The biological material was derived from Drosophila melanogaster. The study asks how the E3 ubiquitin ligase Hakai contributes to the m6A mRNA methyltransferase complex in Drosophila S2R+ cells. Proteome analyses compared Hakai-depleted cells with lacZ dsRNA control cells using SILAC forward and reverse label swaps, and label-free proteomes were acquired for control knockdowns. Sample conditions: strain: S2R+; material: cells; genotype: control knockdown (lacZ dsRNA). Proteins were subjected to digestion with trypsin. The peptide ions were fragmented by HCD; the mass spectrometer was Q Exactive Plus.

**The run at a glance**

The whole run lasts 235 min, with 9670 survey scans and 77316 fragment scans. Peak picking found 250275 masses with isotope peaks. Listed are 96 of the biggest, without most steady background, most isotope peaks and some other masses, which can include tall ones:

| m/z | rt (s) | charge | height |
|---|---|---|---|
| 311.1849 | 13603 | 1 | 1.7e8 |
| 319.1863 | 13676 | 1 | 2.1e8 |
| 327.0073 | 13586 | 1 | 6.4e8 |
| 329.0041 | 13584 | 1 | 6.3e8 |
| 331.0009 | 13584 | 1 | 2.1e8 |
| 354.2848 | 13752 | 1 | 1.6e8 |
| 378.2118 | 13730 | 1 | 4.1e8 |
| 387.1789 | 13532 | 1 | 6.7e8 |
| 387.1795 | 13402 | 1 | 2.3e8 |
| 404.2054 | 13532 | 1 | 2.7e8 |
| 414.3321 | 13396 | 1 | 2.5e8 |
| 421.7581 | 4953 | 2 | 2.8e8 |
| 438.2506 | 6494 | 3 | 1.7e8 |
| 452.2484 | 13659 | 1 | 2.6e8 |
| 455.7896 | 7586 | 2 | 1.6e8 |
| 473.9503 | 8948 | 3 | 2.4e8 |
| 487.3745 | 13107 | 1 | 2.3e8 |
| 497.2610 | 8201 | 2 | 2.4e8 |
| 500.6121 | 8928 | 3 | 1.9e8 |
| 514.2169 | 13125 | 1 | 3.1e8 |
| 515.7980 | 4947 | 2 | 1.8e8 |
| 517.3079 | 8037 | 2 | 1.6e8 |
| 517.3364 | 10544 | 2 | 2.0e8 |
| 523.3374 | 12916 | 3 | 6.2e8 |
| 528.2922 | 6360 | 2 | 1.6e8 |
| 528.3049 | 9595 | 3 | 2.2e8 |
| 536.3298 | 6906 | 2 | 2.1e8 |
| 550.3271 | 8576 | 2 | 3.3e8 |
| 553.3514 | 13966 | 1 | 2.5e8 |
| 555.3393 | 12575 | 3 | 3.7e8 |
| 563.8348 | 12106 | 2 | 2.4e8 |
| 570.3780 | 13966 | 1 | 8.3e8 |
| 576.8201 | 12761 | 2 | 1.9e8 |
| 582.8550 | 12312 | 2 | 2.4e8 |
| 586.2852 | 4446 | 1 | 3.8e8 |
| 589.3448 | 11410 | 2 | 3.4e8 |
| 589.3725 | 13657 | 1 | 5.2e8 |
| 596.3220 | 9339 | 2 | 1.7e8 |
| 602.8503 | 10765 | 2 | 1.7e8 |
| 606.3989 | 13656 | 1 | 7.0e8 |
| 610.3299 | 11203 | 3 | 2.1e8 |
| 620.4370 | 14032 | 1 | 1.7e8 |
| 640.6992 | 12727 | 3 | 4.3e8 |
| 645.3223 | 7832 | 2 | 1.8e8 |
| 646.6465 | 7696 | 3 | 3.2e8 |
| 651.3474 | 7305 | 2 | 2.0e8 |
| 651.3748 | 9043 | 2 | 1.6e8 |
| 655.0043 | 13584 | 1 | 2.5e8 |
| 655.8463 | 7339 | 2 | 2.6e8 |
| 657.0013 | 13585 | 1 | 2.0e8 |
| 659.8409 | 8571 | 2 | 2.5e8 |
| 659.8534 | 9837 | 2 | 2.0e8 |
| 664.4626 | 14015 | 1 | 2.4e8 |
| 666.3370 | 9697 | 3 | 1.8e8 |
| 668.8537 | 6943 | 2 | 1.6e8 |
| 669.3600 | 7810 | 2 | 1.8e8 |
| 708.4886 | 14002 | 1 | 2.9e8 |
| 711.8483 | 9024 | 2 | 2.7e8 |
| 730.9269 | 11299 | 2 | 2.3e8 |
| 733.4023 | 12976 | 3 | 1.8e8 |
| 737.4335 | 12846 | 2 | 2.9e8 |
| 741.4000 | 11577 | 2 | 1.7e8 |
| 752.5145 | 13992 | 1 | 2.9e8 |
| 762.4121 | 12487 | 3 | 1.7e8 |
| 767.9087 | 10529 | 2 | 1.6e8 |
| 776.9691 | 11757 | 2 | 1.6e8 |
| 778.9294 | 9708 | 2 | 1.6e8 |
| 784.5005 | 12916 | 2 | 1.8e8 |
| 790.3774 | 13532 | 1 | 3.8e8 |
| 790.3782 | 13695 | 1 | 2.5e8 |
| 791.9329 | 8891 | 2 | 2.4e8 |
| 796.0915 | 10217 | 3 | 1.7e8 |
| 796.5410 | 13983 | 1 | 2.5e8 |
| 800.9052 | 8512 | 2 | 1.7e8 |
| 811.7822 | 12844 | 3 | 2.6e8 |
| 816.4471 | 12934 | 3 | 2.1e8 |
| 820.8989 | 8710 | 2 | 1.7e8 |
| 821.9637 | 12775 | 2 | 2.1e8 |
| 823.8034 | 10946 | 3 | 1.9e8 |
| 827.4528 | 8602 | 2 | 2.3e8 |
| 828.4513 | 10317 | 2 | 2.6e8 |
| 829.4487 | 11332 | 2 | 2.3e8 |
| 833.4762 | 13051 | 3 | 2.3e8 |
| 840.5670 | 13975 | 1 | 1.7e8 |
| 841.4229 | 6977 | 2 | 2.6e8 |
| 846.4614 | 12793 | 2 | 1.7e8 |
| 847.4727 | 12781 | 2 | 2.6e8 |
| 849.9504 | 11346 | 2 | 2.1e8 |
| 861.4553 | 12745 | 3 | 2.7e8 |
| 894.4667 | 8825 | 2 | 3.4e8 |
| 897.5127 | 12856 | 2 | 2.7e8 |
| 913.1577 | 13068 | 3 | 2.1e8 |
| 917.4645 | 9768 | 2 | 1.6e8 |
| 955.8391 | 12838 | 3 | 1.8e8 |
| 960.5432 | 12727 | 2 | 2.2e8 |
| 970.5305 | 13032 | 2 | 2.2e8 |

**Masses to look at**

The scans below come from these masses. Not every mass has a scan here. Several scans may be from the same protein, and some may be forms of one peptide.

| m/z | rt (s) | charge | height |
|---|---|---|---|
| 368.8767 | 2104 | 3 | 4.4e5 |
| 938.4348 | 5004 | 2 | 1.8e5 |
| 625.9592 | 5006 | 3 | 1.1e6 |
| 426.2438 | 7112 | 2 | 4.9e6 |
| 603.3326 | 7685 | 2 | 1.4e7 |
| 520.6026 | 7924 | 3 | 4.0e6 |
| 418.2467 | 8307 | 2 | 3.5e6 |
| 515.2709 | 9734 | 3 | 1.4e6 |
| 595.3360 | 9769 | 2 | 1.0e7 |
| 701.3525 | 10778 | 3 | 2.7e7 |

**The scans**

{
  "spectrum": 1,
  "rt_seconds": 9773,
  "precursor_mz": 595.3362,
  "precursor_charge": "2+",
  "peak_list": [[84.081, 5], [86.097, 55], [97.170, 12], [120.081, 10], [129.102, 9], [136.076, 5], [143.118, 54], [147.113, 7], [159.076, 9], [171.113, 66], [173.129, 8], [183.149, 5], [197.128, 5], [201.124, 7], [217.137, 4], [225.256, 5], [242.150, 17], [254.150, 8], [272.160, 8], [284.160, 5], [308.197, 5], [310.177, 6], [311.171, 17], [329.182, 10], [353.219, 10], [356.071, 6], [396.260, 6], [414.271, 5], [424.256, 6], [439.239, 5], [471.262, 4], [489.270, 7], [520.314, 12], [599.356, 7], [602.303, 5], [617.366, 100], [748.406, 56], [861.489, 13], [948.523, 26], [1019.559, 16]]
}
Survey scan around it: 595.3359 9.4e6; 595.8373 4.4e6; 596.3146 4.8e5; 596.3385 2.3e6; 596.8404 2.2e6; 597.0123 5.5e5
Best hit: GLASIMPPIYK, 0.99
Source protein: ABC-type glutathione-S-conjugate transporter (MRP, Q8T9C5)
Fragment annotation: K-NH3 immonium (84.081), L/I immonium (86.097), y1-H2O (129.102), Y immonium (136.076), a2 (143.118), y1 (147.113), internal AS (159.076), b2 (171.113), internal SI-CO (173.129), internal SI (201.124), b3 (242.150), internal LAS-H2O (254.150), internal LAS (272.160), internal PPI (308.197), y2 (310.177), b4-H2O (311.171), b4 (329.182), b5-H2O (424.256), internal IMPP (439.239), internal PPIY (471.262), y4 (520.314), y5 (617.366), y6 (748.406), y7 (861.489), y8 (948.523), y9 (1019.559)

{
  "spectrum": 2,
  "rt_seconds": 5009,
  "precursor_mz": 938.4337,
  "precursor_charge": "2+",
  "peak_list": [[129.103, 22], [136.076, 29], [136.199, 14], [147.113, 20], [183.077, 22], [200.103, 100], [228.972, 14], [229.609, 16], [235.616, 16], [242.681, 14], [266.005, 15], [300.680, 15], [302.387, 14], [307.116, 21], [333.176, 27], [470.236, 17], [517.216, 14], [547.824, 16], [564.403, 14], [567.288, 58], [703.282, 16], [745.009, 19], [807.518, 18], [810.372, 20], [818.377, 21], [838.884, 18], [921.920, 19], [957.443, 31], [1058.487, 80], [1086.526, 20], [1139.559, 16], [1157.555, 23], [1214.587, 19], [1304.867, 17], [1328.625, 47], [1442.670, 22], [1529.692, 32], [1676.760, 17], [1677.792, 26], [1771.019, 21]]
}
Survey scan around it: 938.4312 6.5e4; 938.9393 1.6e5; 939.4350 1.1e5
Best hit: AQFSNGNVTFENPHGEK, 0.99
Source protein: ABC-type glutathione-S-conjugate transporter (MRP, Q8T9C5)
Fragment annotation: y1-H2O (129.103), y1 (147.113), b2-NH3 (183.077), b2 (200.103), y3 (333.176), y4 (470.236), y5 (567.288), y7 (810.372), b8 (818.377), y15(2+) (838.884), y8 (957.443), y9 (1058.487), y10-H2O (1139.559), y10 (1157.555), y12 (1328.625), y13 (1442.670), y14 (1529.692), y15 (1676.760)

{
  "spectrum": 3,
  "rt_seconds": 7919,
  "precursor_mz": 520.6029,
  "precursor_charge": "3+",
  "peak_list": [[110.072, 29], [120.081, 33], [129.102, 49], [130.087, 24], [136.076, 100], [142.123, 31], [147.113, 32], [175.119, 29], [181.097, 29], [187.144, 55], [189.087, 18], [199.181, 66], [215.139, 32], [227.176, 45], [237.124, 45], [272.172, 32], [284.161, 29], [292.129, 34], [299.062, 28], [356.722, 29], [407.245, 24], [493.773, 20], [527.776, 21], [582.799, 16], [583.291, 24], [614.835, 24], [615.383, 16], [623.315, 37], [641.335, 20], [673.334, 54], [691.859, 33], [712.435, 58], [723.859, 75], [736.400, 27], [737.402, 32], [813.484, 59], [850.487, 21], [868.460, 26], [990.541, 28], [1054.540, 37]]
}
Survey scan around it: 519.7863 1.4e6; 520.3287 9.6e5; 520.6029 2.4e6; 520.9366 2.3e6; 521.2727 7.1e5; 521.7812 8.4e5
Best hit: ITYQWFDKM(+15.99)ALK, 0.90
Source protein: ABC-type glutathione-S-conjugate transporter (MRP, Q8T9C5)
Fragment annotation: F immonium (120.081), y1-H2O (129.102), y1-NH3 (130.087), Y immonium (136.076), y1 (147.113), a2 (187.144), b2 (215.139), y8(2+) (527.776), y9-H2O(2+) (582.799), y9-NH3(2+) (583.291), y10-CH4SO(2+) (641.335), y10(2+) (673.334), y11-CH4SO(2+) (691.859), y11(2+) (723.859), y7 (868.460), y8-CH4SO (990.541), y8 (1054.540)

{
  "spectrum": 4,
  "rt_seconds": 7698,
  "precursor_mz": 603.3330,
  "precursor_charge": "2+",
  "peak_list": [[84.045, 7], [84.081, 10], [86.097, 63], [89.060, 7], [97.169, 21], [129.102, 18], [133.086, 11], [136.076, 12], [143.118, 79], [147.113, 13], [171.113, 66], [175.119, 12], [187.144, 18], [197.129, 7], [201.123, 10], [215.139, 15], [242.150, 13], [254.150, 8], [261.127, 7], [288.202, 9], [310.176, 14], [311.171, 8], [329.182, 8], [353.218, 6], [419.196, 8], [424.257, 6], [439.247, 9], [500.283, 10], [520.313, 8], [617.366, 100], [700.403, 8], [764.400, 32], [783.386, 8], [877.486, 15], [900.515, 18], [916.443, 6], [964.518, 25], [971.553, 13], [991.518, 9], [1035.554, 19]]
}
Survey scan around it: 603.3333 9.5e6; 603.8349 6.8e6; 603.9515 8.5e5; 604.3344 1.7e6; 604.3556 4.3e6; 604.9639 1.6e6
Against scan 1, this peptide measures about 15.99 Da heavier. Shared peaks include scan 1's b2, b3, b4, y1, y2, y4 and y5. Moved by the same mass: that scan's y6 to 764.400, y7 to 877.486, y8 to 964.518, y9 to 1035.554.
Best hit: GLASIM(+15.99)PPIYK, 0.99
Source protein: ABC-type glutathione-S-conjugate transporter (MRP, Q8T9C5)
Fragment annotation: K-NH3 immonium (84.081), L/I immonium (86.097), y1-H2O (129.102), Y immonium (136.076), a2 (143.118), y1 (147.113), b2 (171.113), internal SI (201.123), b3 (242.150), internal IM(+15.99) (261.127), y2 (310.176), b4-H2O (311.171), b4 (329.182), internal ASIM(+15.99) (419.196), b5-H2O (424.257), y7(2+) (439.247), y4 (520.313), y5 (617.366), y6-CH4SO (700.403), y6 (764.400), y7 (877.486), y8-CH4SO (900.515), y8 (964.518), y9-CH4SO (971.553), y9 (1035.554)

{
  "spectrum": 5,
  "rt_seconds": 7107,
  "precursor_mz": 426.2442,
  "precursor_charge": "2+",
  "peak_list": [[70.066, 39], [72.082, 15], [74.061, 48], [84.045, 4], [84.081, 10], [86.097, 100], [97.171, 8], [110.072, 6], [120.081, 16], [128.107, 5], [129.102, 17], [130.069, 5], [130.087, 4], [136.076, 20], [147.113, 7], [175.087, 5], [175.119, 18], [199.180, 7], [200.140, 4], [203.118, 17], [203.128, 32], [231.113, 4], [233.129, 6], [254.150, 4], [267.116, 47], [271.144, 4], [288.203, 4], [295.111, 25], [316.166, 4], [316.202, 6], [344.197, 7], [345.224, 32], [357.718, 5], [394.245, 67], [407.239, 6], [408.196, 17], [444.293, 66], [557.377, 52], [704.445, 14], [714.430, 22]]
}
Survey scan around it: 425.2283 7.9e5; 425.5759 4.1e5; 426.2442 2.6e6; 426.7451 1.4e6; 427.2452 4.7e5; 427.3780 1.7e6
Best hit: M(+15.99)FIVGLR, 0.99
Source protein: ABC-type glutathione-S-conjugate transporter (MRP, Q8T9C5)
Fragment annotation: V immonium (72.082), L/I immonium (86.097), F immonium (120.081), y1 (175.119), b2-CH4SO (231.113), a2 (267.116), y2 (288.203), b2 (295.111), b3-CH4SO (344.197), y3 (345.224), p-CH4SO(2+) (394.245), b3 (408.196), y4 (444.293), y5 (557.377), y6 (704.445)

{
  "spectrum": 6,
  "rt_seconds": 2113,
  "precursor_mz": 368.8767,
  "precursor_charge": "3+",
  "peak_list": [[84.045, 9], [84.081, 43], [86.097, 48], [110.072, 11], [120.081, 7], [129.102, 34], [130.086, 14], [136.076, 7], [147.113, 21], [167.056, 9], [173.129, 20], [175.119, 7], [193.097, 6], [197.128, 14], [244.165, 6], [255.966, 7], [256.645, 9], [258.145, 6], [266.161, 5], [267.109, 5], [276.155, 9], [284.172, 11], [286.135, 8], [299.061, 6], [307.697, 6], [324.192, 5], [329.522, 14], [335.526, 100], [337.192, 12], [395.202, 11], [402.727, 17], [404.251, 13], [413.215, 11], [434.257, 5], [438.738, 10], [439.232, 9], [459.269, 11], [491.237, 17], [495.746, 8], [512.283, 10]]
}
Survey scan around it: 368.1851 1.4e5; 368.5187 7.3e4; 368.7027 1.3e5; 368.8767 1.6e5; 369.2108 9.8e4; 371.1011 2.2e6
Best hit: GYRNPLKEK, 0.99
Source protein: ABC-type glutathione-S-conjugate transporter (MRP, Q8T9C5)
Fragment annotation: E-H2O immonium (84.045), K-NH3 immonium (84.081), L/I immonium (86.097), y1-H2O (129.102), y1-NH3 (130.086), Y immonium (136.076), y1 (147.113), a2 (193.097), y2-H2O (258.145), y2 (276.155), b5-NH3(2+) (286.135), y5(2+) (307.697), y3 (404.251), y7-NH3(2+) (434.257), b4 (491.237)

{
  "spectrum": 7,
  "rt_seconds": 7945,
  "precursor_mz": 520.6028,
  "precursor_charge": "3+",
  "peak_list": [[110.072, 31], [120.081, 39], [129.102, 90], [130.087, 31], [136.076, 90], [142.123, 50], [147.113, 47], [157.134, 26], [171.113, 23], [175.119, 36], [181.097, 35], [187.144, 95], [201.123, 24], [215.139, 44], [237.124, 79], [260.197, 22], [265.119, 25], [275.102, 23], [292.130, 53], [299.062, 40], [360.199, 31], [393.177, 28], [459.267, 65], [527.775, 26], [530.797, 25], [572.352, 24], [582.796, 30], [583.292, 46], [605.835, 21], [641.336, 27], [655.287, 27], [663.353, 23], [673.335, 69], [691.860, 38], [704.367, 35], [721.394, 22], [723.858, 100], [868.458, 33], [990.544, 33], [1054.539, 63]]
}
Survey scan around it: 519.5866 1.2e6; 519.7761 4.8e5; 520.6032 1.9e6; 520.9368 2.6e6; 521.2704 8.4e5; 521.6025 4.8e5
The same precursor as scan 3 and at about the same time. Recurring here: scan 3's b2, y1, y7, y8, y8(2+), y10(2+) and y11(2+).
Best hit: ITYQWFDKM(+15.99)ALK, 0.99
Source protein: ABC-type glutathione-S-conjugate transporter (MRP, Q8T9C5)
Fragment annotation: F immonium (120.081), y1-H2O (129.102), y1-NH3 (130.087), Y immonium (136.076), y1 (147.113), a2 (187.144), b2 (215.139), internal TY-CO (237.124), y2 (260.197), internal TY (265.119), internal YQ (292.130), internal TYQ (393.177), y8(2+) (527.775), y9-H2O(2+) (582.796), y9-NH3(2+) (583.292), y10-CH4SO(2+) (641.336), y10(2+) (673.335), y11-CH4SO(2+) (691.860), y6-NH3 (704.367), y6 (721.394), y11(2+) (723.858), y7 (868.458), y8-CH4SO (990.544), y8 (1054.539)

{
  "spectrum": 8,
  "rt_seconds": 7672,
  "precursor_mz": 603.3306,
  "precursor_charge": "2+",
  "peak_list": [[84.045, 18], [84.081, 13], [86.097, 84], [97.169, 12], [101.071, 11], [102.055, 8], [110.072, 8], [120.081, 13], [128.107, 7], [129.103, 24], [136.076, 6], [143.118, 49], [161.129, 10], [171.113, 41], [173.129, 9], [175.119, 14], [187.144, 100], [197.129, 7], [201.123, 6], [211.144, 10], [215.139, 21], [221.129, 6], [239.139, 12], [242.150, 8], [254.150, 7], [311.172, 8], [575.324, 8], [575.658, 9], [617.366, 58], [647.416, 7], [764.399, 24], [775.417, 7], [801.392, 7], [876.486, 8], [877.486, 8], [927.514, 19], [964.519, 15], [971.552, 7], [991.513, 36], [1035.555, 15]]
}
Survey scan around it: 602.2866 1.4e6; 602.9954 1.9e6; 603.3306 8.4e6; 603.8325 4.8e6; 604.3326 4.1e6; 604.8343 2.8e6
Same precursor as scan 4 and at about the same time. Shared peaks include scan 4's b2, b3, y5, y6, y7, y8 and y9.
Best hit: GLASIM(+15.99)PPIYK, 0.99
Source protein: ABC-type glutathione-S-conjugate transporter (MRP, Q8T9C5)
Fragment annotation: K-NH3 immonium (84.081), L/I immonium (86.097), y1-H2O (129.103), Y immonium (136.076), a2 (143.118), b2 (171.113), internal SI-CO (173.129), internal SI (201.123), internal PI (211.144), b3 (242.150), b4-H2O (311.172), y5 (617.366), y6 (764.399), y7 (877.486), y8 (964.519), y9-CH4SO (971.552), y9 (1035.555)

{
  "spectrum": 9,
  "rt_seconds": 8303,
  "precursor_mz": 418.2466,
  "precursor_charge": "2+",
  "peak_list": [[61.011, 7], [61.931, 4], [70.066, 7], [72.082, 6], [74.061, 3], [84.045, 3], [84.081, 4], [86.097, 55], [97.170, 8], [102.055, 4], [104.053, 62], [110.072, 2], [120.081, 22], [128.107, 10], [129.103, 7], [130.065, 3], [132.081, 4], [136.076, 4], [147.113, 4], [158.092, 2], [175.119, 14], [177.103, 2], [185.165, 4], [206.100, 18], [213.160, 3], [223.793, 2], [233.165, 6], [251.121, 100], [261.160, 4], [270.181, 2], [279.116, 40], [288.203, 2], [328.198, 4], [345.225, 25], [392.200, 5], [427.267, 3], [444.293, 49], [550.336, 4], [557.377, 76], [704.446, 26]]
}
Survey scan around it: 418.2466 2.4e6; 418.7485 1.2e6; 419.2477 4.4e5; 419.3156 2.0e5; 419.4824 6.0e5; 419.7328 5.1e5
Compared with scan 5, the neutral mass is about 16.00 Da lighter. Shared peaks include that scan's y1, y2, y3, y4, y5 and y6. Moved by the same mass: scan 5's b2 to 279.116, b3 to 392.200.
Best hit: MFIVGLR, 0.99
Source protein: ABC-type glutathione-S-conjugate transporter (MRP, Q8T9C5)
Fragment annotation: V immonium (72.082), L/I immonium (86.097), M immonium (104.053), F immonium (120.081), y1-NH3 (158.092), y1 (175.119), internal IV-CO (185.165), internal IV (213.160), internal FI-CO (233.165), a2 (251.121), internal FI (261.160), internal IVG (270.181), b2 (279.116), y2 (288.203), y3-NH3 (328.198), y3 (345.225), b3 (392.200), y4-NH3 (427.267), y4 (444.293), y5 (557.377), y6 (704.446)

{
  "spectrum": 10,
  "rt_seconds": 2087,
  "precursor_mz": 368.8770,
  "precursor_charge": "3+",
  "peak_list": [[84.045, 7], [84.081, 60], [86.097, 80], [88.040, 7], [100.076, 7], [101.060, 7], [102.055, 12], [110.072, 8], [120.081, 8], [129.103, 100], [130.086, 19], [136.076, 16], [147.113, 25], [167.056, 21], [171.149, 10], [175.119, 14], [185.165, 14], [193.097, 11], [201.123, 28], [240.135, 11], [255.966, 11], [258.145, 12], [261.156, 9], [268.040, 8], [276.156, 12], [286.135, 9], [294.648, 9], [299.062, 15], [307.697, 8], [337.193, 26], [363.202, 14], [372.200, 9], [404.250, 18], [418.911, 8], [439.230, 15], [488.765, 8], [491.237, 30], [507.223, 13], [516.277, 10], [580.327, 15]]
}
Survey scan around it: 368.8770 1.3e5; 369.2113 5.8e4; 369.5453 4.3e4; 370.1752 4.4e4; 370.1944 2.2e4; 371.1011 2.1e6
The same precursor as scan 6 and at about the same time. Recurring here: that scan's b4, y1, y2, y3 and y5(2+).
Best hit: GYRNPLKEK, 0.99
Source protein: ABC-type glutathione-S-conjugate transporter (MRP, Q8T9C5)
Fragment annotation: E-H2O immonium (84.045), K-NH3 immonium (84.081), L/I immonium (86.097), E immonium (102.055), y1-H2O (129.103), y1-NH3 (130.086), Y immonium (136.076), y1 (147.113), a2 (193.097), y2-H2O (258.145), y2 (276.156), b5-NH3(2+) (286.135), b5(2+) (294.648), y5(2+) (307.697), p-NH3(3+) (363.202), y3 (404.250), b4 (491.237)

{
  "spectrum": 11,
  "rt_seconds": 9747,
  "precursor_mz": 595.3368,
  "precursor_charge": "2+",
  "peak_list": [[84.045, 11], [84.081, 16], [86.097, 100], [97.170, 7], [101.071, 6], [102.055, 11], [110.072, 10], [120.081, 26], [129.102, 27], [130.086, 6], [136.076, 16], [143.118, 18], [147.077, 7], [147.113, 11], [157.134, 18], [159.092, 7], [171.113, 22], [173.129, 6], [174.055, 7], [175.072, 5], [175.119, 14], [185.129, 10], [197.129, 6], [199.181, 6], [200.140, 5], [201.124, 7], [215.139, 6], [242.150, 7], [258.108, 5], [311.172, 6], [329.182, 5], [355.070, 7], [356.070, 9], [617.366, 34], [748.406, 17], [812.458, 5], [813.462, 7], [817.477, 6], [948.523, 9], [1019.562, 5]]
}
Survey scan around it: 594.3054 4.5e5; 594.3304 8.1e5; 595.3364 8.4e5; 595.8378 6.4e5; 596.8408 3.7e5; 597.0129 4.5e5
The same precursor as scan 1 and at about the same time. Recurring here: that scan's b2, b3, b4, y1, y5, y6, y8 and y9.
Best hit: GLASIMPPIYK, 0.99
Source protein: ABC-type glutathione-S-conjugate transporter (MRP, Q8T9C5)
Fragment annotation: K-NH3 immonium (84.081), L/I immonium (86.097), y1-H2O (129.102), y1-NH3 (130.086), Y immonium (136.076), a2 (143.118), y1 (147.113), internal LA-CO (157.134), b2 (171.113), internal SI-CO (173.129), internal LA (185.129), internal SI (201.124), b3 (242.150), b4-H2O (311.172), b4 (329.182), y5 (617.366), y6 (748.406), y8 (948.523), y9 (1019.562)

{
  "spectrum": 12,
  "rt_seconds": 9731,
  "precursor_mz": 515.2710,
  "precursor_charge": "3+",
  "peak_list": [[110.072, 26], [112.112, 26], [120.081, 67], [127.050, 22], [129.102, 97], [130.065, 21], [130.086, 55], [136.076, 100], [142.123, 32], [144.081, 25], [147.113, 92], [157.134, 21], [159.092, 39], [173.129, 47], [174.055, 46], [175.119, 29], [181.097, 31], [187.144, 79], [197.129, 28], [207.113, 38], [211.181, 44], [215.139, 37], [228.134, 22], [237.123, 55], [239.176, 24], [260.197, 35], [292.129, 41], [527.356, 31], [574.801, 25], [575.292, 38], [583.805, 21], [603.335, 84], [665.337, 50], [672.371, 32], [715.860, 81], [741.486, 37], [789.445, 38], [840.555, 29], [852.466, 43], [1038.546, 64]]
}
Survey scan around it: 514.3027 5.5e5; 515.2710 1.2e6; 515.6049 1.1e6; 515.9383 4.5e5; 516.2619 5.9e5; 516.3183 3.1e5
Compared with scan 7, this peptide measures about 16.00 Da lighter. Shared peaks include that scan's b2, y1 and y2. Shifted by that mass, divided by the ion's charge: scan 7's y7 to 852.466, y8 to 1038.546, y10(2+) to 665.337, y11(2+) to 715.860.
Best hit: ITYQWFDKMALK, 0.99
Source protein: ABC-type glutathione-S-conjugate transporter (MRP, Q8T9C5)
Fragment annotation: F immonium (120.081), y1-H2O (129.102), y1-NH3 (130.086), Y immonium (136.076), y1 (147.113), W immonium (159.092), a2 (187.144), b2-H2O (197.129), b2 (215.139), y2 (260.197), internal YQ (292.129), y9-H2O(2+) (574.801), y9-NH3(2+) (575.292), y9(2+) (583.805), y10(2+) (665.337), y11(2+) (715.860), y7 (852.466), y8 (1038.546)

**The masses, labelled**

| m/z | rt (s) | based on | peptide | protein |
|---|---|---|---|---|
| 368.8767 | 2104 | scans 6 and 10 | GYRNPLKEK | MRP |
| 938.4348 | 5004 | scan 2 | AQFSNGNVTFENPHGEK | MRP |
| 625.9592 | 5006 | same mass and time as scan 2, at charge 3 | AQFSNGNVTFENPHGEK | MRP |
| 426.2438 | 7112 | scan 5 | M(+15.99)FIVGLR | MRP |
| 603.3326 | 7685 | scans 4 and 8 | GLASIM(+15.99)PPIYK | MRP |
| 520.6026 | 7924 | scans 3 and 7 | ITYQWFDKM(+15.99)ALK | MRP |
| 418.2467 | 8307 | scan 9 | MFIVGLR | MRP |
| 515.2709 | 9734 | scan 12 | ITYQWFDKMALK | MRP |
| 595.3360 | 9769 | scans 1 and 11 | GLASIMPPIYK | MRP |
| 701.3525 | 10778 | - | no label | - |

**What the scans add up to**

- Scans 1, 2, 3, 4, 5, 6, 7, 8, 9, 10, 11 and 12: 5 peptides of ABC-type glutathione-S-conjugate transporter (MRP, Q8T9C5). These scans cover residues 235-255, 295-311, 317-327 and 397-403 of its 1548 residues.